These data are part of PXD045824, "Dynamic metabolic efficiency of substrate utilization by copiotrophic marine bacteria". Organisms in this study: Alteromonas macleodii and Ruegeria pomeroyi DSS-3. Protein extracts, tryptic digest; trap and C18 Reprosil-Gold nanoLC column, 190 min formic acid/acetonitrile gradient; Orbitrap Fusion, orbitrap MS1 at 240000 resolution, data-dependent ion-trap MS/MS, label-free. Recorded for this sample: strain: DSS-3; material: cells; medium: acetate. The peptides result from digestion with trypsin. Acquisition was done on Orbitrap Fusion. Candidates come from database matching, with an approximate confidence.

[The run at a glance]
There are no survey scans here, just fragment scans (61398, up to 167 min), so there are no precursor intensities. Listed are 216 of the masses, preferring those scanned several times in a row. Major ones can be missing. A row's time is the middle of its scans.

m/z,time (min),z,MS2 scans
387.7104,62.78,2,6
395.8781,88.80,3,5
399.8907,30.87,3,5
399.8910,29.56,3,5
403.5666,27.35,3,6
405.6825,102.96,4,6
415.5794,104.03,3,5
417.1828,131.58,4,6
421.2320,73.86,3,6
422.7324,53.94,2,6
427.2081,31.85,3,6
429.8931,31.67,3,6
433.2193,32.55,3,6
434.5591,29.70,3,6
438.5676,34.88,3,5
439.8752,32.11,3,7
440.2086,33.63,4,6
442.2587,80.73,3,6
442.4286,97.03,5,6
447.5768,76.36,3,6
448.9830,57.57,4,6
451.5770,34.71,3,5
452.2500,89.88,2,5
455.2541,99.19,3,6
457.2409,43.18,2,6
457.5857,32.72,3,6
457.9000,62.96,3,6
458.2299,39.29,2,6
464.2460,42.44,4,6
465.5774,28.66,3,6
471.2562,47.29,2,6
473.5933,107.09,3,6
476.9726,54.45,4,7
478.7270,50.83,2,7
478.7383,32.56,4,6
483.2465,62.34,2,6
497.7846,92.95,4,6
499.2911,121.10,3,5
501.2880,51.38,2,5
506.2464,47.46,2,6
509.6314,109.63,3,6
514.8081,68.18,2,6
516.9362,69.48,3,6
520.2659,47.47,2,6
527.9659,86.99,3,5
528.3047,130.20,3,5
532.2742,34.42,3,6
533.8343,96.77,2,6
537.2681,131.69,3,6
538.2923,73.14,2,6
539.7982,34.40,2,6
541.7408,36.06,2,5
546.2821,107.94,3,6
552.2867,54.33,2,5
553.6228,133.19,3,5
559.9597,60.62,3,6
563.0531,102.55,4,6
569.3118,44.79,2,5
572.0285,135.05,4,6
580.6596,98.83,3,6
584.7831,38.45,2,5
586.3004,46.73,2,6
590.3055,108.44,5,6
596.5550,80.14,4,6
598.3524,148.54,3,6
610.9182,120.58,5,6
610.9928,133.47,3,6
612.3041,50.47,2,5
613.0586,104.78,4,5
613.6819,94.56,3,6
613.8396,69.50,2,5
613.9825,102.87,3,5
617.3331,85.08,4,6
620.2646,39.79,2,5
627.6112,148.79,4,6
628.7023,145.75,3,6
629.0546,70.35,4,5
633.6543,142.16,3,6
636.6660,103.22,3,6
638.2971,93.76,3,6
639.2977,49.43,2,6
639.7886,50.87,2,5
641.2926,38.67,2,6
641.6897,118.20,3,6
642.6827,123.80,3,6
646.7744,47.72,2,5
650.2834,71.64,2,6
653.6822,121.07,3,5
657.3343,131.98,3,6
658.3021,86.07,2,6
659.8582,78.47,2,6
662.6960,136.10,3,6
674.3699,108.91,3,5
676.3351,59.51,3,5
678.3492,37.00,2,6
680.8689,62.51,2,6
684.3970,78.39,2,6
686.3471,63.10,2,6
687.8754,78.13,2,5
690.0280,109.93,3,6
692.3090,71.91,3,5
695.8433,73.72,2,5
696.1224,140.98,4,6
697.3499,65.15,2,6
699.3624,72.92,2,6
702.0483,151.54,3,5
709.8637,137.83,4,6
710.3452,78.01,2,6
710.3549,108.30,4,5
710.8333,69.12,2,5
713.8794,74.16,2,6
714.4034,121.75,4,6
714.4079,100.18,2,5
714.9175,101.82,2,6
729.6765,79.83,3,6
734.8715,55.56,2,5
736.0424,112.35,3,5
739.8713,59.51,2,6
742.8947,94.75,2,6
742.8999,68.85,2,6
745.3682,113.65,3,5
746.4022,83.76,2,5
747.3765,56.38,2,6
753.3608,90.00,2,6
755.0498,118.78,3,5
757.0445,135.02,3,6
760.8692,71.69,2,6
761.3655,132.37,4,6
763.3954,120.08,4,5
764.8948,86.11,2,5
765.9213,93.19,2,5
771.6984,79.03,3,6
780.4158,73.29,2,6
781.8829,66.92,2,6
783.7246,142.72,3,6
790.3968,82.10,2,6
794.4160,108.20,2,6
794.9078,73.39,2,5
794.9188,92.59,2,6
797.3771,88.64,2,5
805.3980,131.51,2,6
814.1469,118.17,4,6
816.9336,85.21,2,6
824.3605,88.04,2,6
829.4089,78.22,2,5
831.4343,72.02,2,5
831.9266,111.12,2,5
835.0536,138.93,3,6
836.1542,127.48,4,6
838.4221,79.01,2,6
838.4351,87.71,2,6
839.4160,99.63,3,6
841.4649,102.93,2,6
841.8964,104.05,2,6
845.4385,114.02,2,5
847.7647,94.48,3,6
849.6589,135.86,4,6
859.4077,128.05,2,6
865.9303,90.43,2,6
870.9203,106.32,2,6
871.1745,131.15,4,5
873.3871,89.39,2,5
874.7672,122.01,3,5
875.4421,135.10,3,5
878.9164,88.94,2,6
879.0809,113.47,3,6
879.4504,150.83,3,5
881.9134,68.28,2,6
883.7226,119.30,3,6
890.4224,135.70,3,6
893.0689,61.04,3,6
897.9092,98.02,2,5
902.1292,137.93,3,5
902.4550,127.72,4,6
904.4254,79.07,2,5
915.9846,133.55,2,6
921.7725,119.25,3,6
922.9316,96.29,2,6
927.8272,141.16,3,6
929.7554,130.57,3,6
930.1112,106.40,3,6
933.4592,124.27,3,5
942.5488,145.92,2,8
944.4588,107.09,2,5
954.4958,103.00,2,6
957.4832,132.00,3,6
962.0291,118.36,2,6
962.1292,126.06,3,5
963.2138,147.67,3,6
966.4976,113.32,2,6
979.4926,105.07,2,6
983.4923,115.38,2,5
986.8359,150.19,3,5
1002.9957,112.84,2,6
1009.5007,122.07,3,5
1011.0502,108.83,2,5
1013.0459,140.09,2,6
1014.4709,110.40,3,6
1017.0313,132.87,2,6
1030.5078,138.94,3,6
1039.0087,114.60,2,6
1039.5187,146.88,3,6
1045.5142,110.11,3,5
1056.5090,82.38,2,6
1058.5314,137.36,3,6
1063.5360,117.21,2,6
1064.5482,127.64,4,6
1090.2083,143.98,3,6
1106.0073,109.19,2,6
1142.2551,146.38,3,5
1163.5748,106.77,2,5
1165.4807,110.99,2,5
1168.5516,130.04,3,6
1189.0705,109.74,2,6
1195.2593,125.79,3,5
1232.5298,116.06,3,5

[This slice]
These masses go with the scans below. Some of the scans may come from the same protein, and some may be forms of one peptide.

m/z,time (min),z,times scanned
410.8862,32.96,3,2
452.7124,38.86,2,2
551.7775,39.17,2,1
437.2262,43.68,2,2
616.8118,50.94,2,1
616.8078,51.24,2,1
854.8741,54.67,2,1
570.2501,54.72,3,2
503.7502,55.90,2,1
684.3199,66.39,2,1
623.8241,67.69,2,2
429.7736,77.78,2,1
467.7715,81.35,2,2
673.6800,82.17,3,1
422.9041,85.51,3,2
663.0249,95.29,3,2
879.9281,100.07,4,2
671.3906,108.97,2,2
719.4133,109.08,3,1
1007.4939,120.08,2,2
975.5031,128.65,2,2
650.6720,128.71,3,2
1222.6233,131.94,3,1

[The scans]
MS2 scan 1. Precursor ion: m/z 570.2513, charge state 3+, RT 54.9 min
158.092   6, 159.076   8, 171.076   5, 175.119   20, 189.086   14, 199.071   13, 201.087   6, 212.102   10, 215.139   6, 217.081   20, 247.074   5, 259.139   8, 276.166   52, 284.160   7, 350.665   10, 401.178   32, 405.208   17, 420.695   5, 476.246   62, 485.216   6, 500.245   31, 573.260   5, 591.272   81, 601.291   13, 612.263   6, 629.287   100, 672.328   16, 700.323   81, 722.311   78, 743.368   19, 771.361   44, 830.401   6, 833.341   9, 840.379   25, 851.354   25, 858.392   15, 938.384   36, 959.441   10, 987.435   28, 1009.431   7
Interpreted peaks:
175.12 → y1
276.17 → y2
405.21 → y3
476.25 → y4
591.27 → y5
722.31 → y6
851.35 → y7
938.38 → y8
1009.43 → y9
401.18 → b3
500.25 → b4
629.29 → b5
700.32 → b6
350.67 → b6^2
771.36 → b7
858.39 → b8
987.44 → b9
158.09 → y1-NH3
259.14 → y2-NH3
573.26 → y5-H2O
833.34 → y7-H2O
612.26 → b5-NH3
840.38 → b8-H2O
420.70 → b8-H2O^2
485.22 → b9-H2O^2
601.29 → a5
672.33 → a6
743.37 → a7
830.40 → a8
959.44 → a9
159.08 → int. AS
189.09 → int. SE-CO
199.07 → int. SE-H2O
201.09 → int. EA
217.08 → int. SE
247.07 → int. MD
Candidate: REDVEAASEMDAETR
Conf.: near certain, 99%

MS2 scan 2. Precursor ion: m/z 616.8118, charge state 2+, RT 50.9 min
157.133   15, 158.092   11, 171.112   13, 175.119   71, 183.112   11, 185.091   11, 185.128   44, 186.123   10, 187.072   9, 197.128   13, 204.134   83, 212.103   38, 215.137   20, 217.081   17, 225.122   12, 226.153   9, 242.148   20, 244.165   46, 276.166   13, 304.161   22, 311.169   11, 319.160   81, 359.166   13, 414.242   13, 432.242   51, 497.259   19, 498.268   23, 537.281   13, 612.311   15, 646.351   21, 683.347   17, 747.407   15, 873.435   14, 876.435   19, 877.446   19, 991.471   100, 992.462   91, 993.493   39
Interpreted peaks:
175.12 → y1
276.17 → y2
646.35 → y5
747.41 → y6
876.44 → y7
991.47 → y8
242.15 → b2
158.09 → y1-NH3
225.12 → b2-NH3
877.45 → y7 M+1
Candidate: IQDETEQLTR
Conf.: near certain, 99%

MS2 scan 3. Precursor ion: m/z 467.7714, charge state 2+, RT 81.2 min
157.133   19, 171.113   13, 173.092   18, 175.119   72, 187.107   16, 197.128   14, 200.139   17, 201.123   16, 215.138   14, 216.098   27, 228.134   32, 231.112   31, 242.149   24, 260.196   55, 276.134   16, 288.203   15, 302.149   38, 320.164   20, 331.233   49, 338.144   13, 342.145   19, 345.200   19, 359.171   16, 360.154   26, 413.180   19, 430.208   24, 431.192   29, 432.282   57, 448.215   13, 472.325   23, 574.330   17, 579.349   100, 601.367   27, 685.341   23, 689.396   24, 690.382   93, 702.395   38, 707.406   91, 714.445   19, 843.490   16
Interpreted peaks:
260.20 → y2
331.23 → y3
432.28 → y4
579.35 → y5
707.41 → y6
228.13 → b3
689.40 → y6-H2O
690.38 → y6-NH3
345.20 → y6-H2O^2
200.14 → a3
171.11 → int. GI
173.09 → int. TA
242.15 → int. IQ
276.13 → int. QF
448.22 → int. QFTA
Candidate: GGIQFTALK
Conf.: near certain, 99%

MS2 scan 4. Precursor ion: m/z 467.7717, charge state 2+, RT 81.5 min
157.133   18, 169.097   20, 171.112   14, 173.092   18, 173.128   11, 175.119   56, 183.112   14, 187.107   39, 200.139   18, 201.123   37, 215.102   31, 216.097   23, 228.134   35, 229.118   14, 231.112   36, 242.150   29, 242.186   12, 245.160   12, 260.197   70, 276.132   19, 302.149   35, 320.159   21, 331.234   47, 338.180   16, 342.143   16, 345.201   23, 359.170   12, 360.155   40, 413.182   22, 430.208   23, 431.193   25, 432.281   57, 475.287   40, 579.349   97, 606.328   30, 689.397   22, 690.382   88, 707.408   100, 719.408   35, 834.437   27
The same precursor as scan 3 and at about the same time. Shared peaks include scan 3's b3, y2, y3, y4, y5 and y6.
Interpreted peaks:
260.20 → y2
331.23 → y3
432.28 → y4
579.35 → y5
707.41 → y6
228.13 → b3
242.19 → y2-H2O
689.40 → y6-H2O
690.38 → y6-NH3
345.20 → y6-H2O^2
338.18 → b4-H2O
200.14 → a3
171.11 → int. GI
173.09 → int. TA
242.15 → int. IQ
276.13 → int. QF
302.15 → int. FTA-H2O
320.16 → int. FTA
Candidate: GGIQFTALK
Conf.: near certain, 99%

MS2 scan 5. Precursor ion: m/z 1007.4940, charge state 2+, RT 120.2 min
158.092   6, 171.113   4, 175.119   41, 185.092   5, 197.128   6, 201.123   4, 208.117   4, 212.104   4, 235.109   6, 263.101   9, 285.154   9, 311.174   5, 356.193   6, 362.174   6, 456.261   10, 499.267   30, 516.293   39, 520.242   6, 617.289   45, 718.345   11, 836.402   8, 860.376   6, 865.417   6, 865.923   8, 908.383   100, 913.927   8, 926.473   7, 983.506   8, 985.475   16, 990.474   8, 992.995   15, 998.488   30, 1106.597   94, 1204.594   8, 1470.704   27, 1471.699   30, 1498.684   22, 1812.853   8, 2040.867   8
Interpreted peaks:
175.12 → y1
1106.60 → y10
908.38 → b7
158.09 → y1-NH3
998.49 → precursor-H2O^2
235.11 → int. AY
Candidate: AC[Carbamidomethyl]GYRNWPMALTLAYAR
Conf.: toss-up, 60%

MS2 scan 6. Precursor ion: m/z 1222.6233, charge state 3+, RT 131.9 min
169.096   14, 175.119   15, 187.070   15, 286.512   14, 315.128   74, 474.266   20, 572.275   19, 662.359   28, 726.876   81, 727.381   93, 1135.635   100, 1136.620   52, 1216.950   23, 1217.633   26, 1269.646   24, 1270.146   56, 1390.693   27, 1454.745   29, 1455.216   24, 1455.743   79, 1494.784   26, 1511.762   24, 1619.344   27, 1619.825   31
Interpreted peaks: no assignments
Candidate: no peptide assigned

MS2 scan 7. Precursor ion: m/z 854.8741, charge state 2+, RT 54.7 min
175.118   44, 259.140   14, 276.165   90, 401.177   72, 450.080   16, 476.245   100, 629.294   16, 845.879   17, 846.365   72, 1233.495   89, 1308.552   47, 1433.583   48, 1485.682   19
The same neutral mass as scan 1, in a different charge state and at about the same time. Shared peaks include that scan's b3, b5, y1, y2 and y4.
Interpreted peaks:
175.12 → y1
276.17 → y2
476.25 → y4
401.18 → b3
629.29 → b5
1233.50 → b11
1433.58 → b13
259.14 → y2-NH3
846.37 → precursor-NH3^2
Candidate: REDVEAASEMDAETR
Conf.: very likely, 90%

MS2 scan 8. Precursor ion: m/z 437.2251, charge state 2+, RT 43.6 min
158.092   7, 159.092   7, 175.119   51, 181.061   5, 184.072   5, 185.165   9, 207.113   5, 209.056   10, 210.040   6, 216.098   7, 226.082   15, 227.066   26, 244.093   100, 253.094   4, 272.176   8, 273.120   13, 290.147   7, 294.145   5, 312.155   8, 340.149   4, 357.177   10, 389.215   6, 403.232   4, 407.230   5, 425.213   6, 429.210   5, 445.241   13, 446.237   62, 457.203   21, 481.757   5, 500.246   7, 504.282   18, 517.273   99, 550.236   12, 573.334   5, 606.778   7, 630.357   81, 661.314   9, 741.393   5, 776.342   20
Interpreted peaks:
175.12 → y1
290.15 → y2
389.22 → y3
446.24 → y4
517.27 → y5
630.36 → y6
244.09 → b2
357.18 → b3
158.09 → y1-NH3
273.12 → y2-NH3
429.21 → y4-NH3
500.25 → y5-NH3
741.39 → y7-NH3
226.08 → b2-H2O
227.07 → b2-NH3
340.15 → b3-NH3
216.10 → a2
Candidate: DQLAGVDR
Conf.: near certain, 99%

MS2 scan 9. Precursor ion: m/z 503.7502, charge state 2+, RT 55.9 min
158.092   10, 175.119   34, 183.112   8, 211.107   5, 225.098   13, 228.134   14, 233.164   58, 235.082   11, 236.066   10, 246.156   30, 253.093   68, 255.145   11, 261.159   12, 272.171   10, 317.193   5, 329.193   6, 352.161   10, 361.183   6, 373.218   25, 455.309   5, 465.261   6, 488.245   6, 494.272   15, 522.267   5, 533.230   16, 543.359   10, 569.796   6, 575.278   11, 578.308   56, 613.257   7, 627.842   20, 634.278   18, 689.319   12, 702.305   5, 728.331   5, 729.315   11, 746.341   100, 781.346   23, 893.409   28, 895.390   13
Interpreted peaks:
175.12 → y1
272.17 → y2
373.22 → y3
488.25 → y4
575.28 → y5
689.32 → y6
746.34 → y7
893.41 → y8
261.16 → b2
634.28 → b6
158.09 → y1-NH3
255.15 → y2-NH3
728.33 → y7-H2O
729.32 → y7-NH3
233.16 → a2
Candidate: LFGNSDTPR
Conf.: near certain, 99%
Likely interfering peptide: INFTGDDAR [z=2] - b2 228.13, y2 246.16, y3 361.18, y5 533.23, y7 781.35, y8 895.39

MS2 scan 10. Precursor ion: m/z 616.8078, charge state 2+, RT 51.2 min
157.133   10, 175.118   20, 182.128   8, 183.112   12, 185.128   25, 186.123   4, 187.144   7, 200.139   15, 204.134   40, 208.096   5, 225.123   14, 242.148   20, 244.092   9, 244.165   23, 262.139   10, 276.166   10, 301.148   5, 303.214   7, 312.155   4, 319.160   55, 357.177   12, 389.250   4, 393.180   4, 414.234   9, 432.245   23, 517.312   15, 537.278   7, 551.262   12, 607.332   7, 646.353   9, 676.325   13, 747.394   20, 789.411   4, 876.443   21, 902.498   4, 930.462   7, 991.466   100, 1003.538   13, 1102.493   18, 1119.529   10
The same precursor as scan 2 and at about the same time. The peaks in common include scan 2's b2, y1, y2, y5, y6, y7 and y8.
Interpreted peaks:
175.12 → y1
276.17 → y2
389.25 → y3
517.31 → y4
646.35 → y5
747.39 → y6
876.44 → y7
991.47 → y8
1119.53 → y9
242.15 → b2
357.18 → b3
1102.49 → y9-NH3
551.26 → y9-H2O^2
225.12 → b2-NH3
244.09 → int. QD
Candidate: IQDETEQLTR
Conf.: near certain, 99%
Likely interfering peptide: QVTLIEEDRK [z=2] - y2 303.21, y5 676.33, y6 789.41, y7 902.50, y8 1003.54

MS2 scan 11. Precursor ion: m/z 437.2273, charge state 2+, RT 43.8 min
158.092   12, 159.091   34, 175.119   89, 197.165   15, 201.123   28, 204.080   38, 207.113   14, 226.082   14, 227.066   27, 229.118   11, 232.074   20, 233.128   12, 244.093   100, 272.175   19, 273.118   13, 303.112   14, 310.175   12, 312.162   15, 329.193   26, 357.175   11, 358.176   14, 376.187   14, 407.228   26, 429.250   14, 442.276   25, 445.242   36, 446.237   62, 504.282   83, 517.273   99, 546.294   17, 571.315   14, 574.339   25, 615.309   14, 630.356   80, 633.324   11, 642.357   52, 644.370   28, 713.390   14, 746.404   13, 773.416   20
Same precursor as scan 8 and at about the same time. Shared peaks include scan 8's b2, b3, y1, y4, y5 and y6.
Interpreted peaks:
175.12 → y1
446.24 → y4
517.27 → y5
630.36 → y6
244.09 → b2
357.18 → b3
158.09 → y1-NH3
273.12 → y2-NH3
226.08 → b2-H2O
227.07 → b2-NH3
Candidate: DQLAGVDR
Conf.: very likely, 90%

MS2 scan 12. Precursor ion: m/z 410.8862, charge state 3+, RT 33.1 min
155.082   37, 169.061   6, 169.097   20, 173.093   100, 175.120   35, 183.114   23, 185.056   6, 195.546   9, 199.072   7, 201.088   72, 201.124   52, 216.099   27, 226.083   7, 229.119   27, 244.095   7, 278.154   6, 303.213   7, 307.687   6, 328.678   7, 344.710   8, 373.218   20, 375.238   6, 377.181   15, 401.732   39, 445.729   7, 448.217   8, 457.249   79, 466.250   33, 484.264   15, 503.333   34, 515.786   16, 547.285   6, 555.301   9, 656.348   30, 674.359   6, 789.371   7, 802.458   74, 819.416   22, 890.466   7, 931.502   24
Interpreted peaks:
303.21 → y2
503.33 → y4
344.71 → y6^2
373.22 → y7^2
802.46 → y8
401.73 → y8^2
931.50 → y9
466.25 → y9^2
515.79 → y10^2
201.09 → b2
307.69 → y5-NH3^2
457.25 → y9-H2O^2
173.09 → a2
183.11 → int. SL-H2O
201.12 → int. SL
216.10 → int. QS
229.12 → int. EV
Candidate: AEVEGGGQSLRK
Conf.: near certain, 99%
Likely interfering peptide: NEPAYTAHTAR [z=3] - y1 175.12, b2 244.10, y4 484.26, y5 555.30, y6 656.35, y7 819.42

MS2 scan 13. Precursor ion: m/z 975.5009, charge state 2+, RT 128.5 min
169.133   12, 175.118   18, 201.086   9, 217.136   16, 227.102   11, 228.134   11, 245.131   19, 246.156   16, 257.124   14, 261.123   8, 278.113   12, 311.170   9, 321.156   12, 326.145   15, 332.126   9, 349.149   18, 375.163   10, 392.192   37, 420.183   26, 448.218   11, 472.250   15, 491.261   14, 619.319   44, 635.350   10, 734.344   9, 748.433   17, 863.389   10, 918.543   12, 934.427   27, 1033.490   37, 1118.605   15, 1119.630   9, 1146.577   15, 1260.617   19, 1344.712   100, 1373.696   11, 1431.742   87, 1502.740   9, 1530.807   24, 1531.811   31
Interpreted peaks:
175.12 → y1
635.35 → y5
748.43 → y6
918.54 → y8
1118.61 → y10
1344.71 → y12
1431.74 → y13
1530.81 → y14
257.12 → b4
420.18 → b5
392.19 → a5
201.09 → int. EA
227.10 → int. PE
278.11 → int. GGY
349.15 → int. AGGY
1531.81 → y14 M+1
Candidate: AAGGYVSPEAEAVLFEALR
Conf.: near certain, 99%
Likely interfering peptide: LMMAELNIVAEDFPEAR [z=2] - b2 245.13, y2 246.16, y4 472.25, y5 619.32, y6 734.34, y7 863.39, y8 934.43, y9 1033.49, y10 1146.58, y11 1260.62, y12 1373.70, y13 1502.74

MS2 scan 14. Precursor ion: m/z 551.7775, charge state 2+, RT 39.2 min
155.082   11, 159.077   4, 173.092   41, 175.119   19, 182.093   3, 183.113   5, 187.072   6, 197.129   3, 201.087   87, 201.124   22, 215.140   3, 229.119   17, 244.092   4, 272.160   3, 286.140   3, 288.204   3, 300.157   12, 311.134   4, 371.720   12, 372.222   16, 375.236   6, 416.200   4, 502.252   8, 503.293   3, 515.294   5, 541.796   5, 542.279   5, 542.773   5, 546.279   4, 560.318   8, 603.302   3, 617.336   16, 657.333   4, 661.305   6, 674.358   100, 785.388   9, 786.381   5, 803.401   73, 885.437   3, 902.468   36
Compared with scan 12, the neutral mass is about 128.10 Da lighter. Recurring here: that scan's b2. Shifted by that mass: scan 12's y2 to 175.12 (y1 here), y4 to 375.24 (y3 here), y8 to 674.36 (y7 here), y9 to 803.40 (y8 here).
Interpreted peaks:
175.12 → y1
288.20 → y2
375.24 → y3
503.29 → y4
560.32 → y5
617.34 → y6
674.36 → y7
803.40 → y8
902.47 → y9
201.09 → b2
300.16 → b3
657.33 → y7-NH3
785.39 → y8-H2O
786.38 → y8-NH3
885.44 → y9-NH3
173.09 → a2
272.16 → a3
542.77 → precursor-H2O^2
159.08 → int. EG-CO
183.11 → int. SL-H2O
187.07 → int. EG
201.12 → int. SL
229.12 → int. EV
244.09 → int. EGG
286.14 → int. VEG
Candidate: AEVEGGGQSLR
Conf.: near certain, 99%

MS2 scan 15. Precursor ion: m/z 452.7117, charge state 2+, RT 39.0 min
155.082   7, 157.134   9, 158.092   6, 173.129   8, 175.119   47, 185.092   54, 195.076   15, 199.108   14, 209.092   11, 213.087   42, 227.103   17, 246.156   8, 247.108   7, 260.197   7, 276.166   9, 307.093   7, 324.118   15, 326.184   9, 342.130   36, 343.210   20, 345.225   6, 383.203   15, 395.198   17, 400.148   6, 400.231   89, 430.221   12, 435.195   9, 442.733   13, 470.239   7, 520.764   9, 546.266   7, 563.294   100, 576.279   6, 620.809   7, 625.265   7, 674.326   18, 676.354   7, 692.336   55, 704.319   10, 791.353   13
Interpreted peaks:
175.12 → y1
246.16 → y2
343.21 → y3
400.23 → y4
563.29 → y5
692.34 → y6
395.20 → y7^2
213.09 → b2
342.13 → b3
158.09 → y1-NH3
326.18 → y3-NH3
383.20 → y4-NH3
546.27 → y5-NH3
674.33 → y6-H2O
195.08 → b2-H2O
324.12 → b3-H2O
185.09 → a2
155.08 → int. GP
199.11 → int. PE-CO
209.09 → int. PE-H2O
227.10 → int. PE
Candidate: DPEYGPAR
Conf.: near certain, 99%

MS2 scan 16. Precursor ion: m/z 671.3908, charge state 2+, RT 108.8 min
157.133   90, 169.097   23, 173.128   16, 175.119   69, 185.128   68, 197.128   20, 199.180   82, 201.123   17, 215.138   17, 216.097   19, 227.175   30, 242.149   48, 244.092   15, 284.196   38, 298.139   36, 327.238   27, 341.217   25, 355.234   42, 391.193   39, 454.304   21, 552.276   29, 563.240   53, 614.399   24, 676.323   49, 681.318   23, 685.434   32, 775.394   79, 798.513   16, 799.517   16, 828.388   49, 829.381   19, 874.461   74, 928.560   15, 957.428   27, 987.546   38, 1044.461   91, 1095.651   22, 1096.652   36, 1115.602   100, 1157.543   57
Interpreted peaks:
175.12 → y1
391.19 → y3
563.24 → y5
676.32 → y6
775.39 → y7
874.46 → y8
987.55 → y9
1115.60 → y11
227.18 → b2
284.20 → b3
355.23 → b4
199.18 → a2
327.24 → a4
157.13 → int. AL-CO
185.13 → int. AL
242.15 → int. IGA
341.22 → int. GALV
Candidate: LIGALVVLGDTDR
Conf.: near certain, 99%
Likely interfering peptide: NEPAEIAGLVLGR [z=2] - b2 244.09, y6 614.40, y7 685.43, y8 798.51, y11 1095.65

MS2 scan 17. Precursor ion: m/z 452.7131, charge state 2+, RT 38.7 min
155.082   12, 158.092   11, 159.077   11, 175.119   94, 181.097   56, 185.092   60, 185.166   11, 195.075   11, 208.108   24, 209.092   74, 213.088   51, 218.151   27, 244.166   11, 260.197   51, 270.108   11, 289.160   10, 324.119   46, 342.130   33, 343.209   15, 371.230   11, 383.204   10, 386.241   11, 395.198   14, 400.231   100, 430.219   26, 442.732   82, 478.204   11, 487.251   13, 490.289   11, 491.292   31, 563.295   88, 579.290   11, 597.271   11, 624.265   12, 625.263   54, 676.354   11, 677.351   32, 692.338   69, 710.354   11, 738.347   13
The same precursor as scan 15 and at about the same time. Recurring here: that scan's b2, b3, y1, y3, y4, y5, y6 and y7^2.
Interpreted peaks:
175.12 → y1
343.21 → y3
400.23 → y4
563.30 → y5
692.34 → y6
395.20 → y7^2
213.09 → b2
342.13 → b3
158.09 → y1-NH3
383.20 → y4-NH3
195.08 → b2-H2O
324.12 → b3-H2O
185.09 → a2
155.08 → int. GP
Candidate: DPEYGPAR
Conf.: near certain, 99%

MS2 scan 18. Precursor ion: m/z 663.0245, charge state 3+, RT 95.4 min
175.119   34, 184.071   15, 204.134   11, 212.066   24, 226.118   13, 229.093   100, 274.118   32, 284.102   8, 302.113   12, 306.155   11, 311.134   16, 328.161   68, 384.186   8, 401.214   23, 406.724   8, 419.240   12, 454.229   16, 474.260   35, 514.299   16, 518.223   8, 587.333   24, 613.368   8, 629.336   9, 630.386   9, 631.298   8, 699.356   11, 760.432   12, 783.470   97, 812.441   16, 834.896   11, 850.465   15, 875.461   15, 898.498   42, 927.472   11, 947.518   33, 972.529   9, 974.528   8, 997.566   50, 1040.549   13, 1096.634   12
Interpreted peaks:
204.13 → y2
630.39 → y6
850.47 → y8
947.52 → y9
474.26 → y9^2
419.24 → b4
587.33 → b6
812.44 → b8
406.72 → b8^2
1040.55 → b10
Candidate: IPAHPAPQLDPGYAELLGK
Conf.: very likely, 90%
Likely interfering peptide: DWQC[Carbamidomethyl]GTHQVDFVLPER [z=3] - y1 175.12, b2 302.11, y3 401.21, y4 514.30, y5 613.37, y6 760.43, y7 875.46, y8 974.53

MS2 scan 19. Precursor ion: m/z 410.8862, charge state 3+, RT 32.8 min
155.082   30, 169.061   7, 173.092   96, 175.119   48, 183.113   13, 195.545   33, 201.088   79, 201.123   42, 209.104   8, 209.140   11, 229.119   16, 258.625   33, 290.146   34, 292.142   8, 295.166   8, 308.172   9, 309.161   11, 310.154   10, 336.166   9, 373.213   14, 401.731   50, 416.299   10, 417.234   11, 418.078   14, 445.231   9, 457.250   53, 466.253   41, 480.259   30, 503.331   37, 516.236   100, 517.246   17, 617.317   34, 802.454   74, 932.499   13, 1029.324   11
The same precursor as scan 12 and at about the same time. The peaks in common include scan 12's b2, y4, y8, y8^2 and y9^2.
Interpreted peaks:
416.30 → y3
503.33 → y4
802.45 → y8
401.73 → y8^2
466.25 → y9^2
201.09 → b2
457.25 → y9-H2O^2
173.09 → a2
183.11 → int. SL-H2O
201.12 → int. SL
229.12 → int. EV
Candidate: AEVEGGGQSLRK
Conf.: near certain, 99%

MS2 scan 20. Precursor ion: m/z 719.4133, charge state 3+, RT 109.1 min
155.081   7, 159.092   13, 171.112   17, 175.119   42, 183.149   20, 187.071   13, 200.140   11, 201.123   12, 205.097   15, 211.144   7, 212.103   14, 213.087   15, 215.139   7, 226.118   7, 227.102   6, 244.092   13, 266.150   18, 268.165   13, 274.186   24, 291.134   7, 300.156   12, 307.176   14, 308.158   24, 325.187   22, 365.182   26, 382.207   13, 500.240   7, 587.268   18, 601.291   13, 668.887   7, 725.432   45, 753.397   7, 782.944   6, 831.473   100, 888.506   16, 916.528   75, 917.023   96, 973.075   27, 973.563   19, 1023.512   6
Interpreted peaks:
175.12 → y1
274.19 → y2
668.89 → y12^2
725.43 → y13^2
782.94 → y14^2
831.47 → y15^2
916.53 → y17^2
973.08 → y18^2
212.10 → b2
325.19 → b3
382.21 → b4
307.18 → b3-H2O
308.16 → b3-NH3
365.18 → b4-NH3
171.11 → int. IG
183.15 → int. PI-CO
201.12 → int. IS
211.14 → int. PI
213.09 → int. PD
226.12 → int. PQ
268.17 → int. PIG
917.02 → y17^2 M+1
Candidate: NPIGLPDISVGRPLPQVEVR
Conf.: very likely, 90%

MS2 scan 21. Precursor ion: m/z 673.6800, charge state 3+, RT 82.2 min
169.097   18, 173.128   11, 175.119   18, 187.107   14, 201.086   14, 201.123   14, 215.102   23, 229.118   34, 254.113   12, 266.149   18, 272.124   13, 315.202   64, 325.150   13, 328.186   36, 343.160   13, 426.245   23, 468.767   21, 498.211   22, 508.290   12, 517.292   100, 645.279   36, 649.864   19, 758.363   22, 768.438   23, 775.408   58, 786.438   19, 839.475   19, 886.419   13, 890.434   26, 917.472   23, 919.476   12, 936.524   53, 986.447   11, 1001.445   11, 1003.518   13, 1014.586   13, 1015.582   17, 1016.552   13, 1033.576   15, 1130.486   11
Interpreted peaks:
175.12 → y1
426.25 → y4
768.44 → y8
839.48 → y9
936.52 → y10
468.77 → y10^2
1033.58 → y11
517.29 → y11^2
649.86 → y14^2
986.45 → b10
1016.55 → y11-NH3
508.29 → y11-H2O^2
325.15 → b4-NH3
266.15 → int. PPA
Candidate: AGVNDYTPPAPPAGTALPGPR
Conf.: very likely, 90%
Likely interfering peptide: VDEDQLFYC[Carbamidomethyl]R [z=2] - b2 215.10, y3 498.21, y4 645.28, y5 758.36, y6 886.42, y7 1001.45, y8 1130.49

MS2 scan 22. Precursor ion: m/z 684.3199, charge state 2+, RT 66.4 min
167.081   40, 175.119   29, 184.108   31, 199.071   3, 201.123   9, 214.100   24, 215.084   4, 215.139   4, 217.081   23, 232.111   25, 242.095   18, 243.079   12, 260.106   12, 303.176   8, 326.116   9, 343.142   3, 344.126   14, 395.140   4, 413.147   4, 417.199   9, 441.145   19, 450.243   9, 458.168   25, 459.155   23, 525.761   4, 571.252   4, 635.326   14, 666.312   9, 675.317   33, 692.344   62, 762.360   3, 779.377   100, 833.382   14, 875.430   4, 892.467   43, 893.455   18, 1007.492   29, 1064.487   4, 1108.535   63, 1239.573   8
Interpreted peaks:
175.12 → y1
303.18 → y2
450.24 → y3
635.33 → y5
692.34 → y6
779.38 → y7
892.47 → y8
1007.49 → y9
1108.54 → y10
1239.57 → y11
260.11 → b2
762.36 → y7-NH3
875.43 → y8-NH3
242.10 → b2-H2O
243.08 → b2-NH3
343.14 → b3-H2O
344.13 → b3-NH3
458.17 → b4-H2O
459.16 → b4-NH3
571.25 → b5-H2O
232.11 → a2
675.32 → precursor-H2O^2
199.07 → int. TD-H2O
201.12 → int. LS
217.08 → int. TD
417.20 → int. TDLS
Candidate: QMTDLSGGQFQR
Conf.: near certain, 99%

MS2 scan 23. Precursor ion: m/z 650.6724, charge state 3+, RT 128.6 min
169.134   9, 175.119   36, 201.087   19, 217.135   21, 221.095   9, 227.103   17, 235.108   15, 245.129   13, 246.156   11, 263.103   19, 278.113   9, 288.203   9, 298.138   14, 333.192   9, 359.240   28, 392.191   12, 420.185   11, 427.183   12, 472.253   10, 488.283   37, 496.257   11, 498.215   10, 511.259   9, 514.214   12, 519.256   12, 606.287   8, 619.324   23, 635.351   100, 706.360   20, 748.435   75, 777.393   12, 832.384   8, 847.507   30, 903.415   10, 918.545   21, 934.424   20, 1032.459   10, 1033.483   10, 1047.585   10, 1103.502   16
Same neutral mass as scan 13, in a different charge state and at about the same time. Recurring here: that scan's b5, y1, y5, y6 and y8.
Interpreted peaks:
175.12 → y1
288.20 → y2
359.24 → y3
488.28 → y4
635.35 → y5
748.44 → y6
847.51 → y7
918.55 → y8
1047.59 → y9
420.19 → b5
519.26 → b6
606.29 → b7
832.38 → b9
903.42 → b10
1032.46 → b11
1103.50 → b12
392.19 → a5
201.09 → int. EA
227.10 → int. PE
278.11 → int. GGY
298.14 → int. PEA
427.18 → int. PEAE
Candidate: AAGGYVSPEAEAVLFEALR
Conf.: near certain, 99%

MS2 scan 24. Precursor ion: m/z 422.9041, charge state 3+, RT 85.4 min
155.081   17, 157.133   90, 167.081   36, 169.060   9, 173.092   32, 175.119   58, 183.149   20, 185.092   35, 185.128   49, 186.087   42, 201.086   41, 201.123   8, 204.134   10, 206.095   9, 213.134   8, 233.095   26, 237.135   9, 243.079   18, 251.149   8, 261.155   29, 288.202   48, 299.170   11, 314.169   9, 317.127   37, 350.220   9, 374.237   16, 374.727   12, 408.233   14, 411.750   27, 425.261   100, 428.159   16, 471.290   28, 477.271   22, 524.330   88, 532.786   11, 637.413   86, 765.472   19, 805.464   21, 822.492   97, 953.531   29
Interpreted peaks:
175.12 → y1
288.20 → y2
425.26 → y3
213.13 → y3^2
524.33 → y4
637.41 → y5
765.47 → y6
822.49 → y7
411.75 → y7^2
953.53 → y8
477.27 → y8^2
185.13 → b2
314.17 → b3
408.23 → y3-NH3
374.73 → y6-NH3^2
805.46 → y7-NH3
532.79 → y9-H2O^2
157.13 → a2
173.09 → int. AE-CO
186.09 → int. GQ
201.09 → int. AE
237.14 → int. VH
251.15 → int. HL
299.17 → int. GQL
317.13 → int. MGQ
350.22 → int. LVH
Candidate: LAEMGQLVHLR
Conf.: near certain, 99%

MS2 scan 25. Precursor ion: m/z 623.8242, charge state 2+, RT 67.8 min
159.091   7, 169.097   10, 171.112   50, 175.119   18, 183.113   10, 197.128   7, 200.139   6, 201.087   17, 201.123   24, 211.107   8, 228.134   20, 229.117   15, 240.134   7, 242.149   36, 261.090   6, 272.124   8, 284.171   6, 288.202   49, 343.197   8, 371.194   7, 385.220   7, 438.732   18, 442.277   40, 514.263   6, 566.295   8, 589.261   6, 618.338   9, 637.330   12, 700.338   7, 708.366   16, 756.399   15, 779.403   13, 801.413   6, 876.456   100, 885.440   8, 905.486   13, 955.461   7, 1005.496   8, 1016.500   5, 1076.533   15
Interpreted peaks:
175.12 → y1
288.20 → y2
566.30 → y4
637.33 → y5
708.37 → y6
779.40 → y7
876.46 → y8
438.73 → y8^2
1005.50 → y9
1076.53 → y10
171.11 → b2
242.15 → b3
371.19 → b4
385.22 → y3-H2O
343.20 → a4
169.10 → int. PA
201.09 → int. AE
201.12 → int. DL-CO
229.12 → int. DL
240.13 → int. PAA
272.12 → int. AAE
589.26 → int. PAAAYD
Candidate: VAAEPAAAYDLR
Conf.: near certain, 99%

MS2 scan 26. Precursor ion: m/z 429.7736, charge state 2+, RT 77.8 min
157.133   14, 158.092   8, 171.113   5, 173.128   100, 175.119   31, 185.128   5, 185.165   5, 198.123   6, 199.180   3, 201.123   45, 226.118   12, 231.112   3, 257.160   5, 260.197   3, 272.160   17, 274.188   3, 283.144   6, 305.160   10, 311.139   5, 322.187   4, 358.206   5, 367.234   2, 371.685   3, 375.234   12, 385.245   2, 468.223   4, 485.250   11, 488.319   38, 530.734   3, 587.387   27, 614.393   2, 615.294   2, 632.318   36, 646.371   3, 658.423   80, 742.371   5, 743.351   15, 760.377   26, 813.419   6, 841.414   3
Interpreted peaks:
175.12 → y1
274.19 → y2
375.23 → y3
488.32 → y4
587.39 → y5
658.42 → y6
201.12 → b2
272.16 → b3
158.09 → y1-NH3
257.16 → y2-NH3
358.21 → y3-NH3
173.13 → a2
157.13 → int. LA-CO
171.11 → int. AV
185.13 → int. LA
385.25 → int. AVLT
Candidate: SLAVLTVR
Conf.: near certain, 99%

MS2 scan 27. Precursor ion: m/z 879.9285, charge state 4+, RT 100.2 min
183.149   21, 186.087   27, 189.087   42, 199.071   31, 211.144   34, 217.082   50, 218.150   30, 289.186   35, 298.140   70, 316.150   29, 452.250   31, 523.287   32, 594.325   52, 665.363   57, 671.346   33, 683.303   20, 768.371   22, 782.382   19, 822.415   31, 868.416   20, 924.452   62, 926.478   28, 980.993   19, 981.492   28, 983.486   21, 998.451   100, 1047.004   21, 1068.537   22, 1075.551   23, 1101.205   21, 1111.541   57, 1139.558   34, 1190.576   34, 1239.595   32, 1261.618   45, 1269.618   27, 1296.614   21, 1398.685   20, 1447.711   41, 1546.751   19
Interpreted peaks:
218.15 → y2
289.19 → y3
452.25 → y4
523.29 → y5
594.33 → y6
665.36 → y7
926.48 → y9
983.49 → y10
1269.62 → y13
768.37 → y15^2
924.45 → y18^2
980.99 → y19^2
217.08 → b2
316.15 → b3
671.35 → b6
998.45 → b9
1111.54 → b10
1239.60 → b11
1296.61 → b12
199.07 → b2-H2O
298.14 → b3-H2O
189.09 → a2
186.09 → int. QG
981.49 → y19^2 M+1
Candidate: DTVAQRPDDIQGQMLLAQHEANTGNFAAAYAAK via the M+1 peak
Conf.: very likely, 85%
Competing matches: DTVAQRPDDIQGQ[Deamidated]MLLAQHEANTGNFAAAYAAK, long shot, 5%

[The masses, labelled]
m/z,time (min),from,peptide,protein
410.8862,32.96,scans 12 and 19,AEVEGGGQSLRK,cycH
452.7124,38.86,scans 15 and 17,DPEYGPAR,cycH
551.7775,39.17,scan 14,AEVEGGGQSLR,cycH
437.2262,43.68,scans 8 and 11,DQLAGVDR,cycH
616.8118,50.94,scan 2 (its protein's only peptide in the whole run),IQDETEQLTR,"Transcriptional regulator, RpiR family (Q5LQ93) (rests on one peptide)"
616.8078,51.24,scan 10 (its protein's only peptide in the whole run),IQDETEQLTR,"Transcriptional regulator, RpiR family (Q5LQ93) (rests on one peptide)"
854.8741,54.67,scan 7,REDVEAASEMDAETR,cycH
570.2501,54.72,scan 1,REDVEAASEMDAETR,cycH
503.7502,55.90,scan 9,LFGNSDTPR,"Glycosyl transferase, group 2 family protein (Q5LQ45)"
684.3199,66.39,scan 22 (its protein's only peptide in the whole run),QMTDLSGGQFQR,znuC (rests on one peptide)
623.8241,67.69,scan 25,VAAEPAAAYDLR,cycH
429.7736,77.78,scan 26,SLAVLTVR,"Glycosyl transferase, group 2 family protein (Q5LQ45)"
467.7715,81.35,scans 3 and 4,GGIQFTALK,"Glycosyl transferase, group 2 family protein (Q5LQ45)"
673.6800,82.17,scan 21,AGVNDYTPPAPPAGTALPGPR,cycH
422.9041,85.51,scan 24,LAEMGQLVHLR,"Glycosyl transferase, group 2 family protein (Q5LQ45)"
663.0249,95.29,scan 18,IPAHPAPQLDPGYAELLGK,cycH
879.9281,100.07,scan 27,DTVAQRPDDIQGQMLLAQHEANTGNFAAAYAAK via the M+1 peak,cycH
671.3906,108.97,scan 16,LIGALVVLGDTDR,cycH
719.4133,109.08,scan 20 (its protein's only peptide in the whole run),NPIGLPDISVGRPLPQVEVR,"Long-chain-fatty-acid--CoA ligase, putative (Q5LVC4) (rests on one peptide)"
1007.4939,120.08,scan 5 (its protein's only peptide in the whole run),AC[Carbamidomethyl]GYRNWPMALTLAYAR (uncertain),"GNAT family N-acetyltransferase (A0A9Q3ZM27), if the peptide is right (rests on one peptide)"
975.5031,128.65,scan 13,AAGGYVSPEAEAVLFEALR,cycH
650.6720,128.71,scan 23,AAGGYVSPEAEAVLFEALR,cycH
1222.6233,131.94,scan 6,not assigned,-

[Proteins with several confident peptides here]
- Scans 1, 7, 8, 11, 12, 13, 14, 15, 16, 17, 18, 19, 21, 23, 25 and 27: 11 peptides of Cytochrome c-type biogenesis protein CycH (cycH, Q5LQY3). These scans cover residues 27-38, 42-49, 81-92, 149-167, 170-202, 228-246, 248-255, 303-338 and 366-378 of its 411 residues.
- Scans 3, 4, 9, 24 and 26: 4 peptides of Glycosyl transferase, group 2 family protein (SPO2651, Q5LQ45). These scans cover residues 3-10, 49-59, 67-75 and 126-134 of its 359 residues.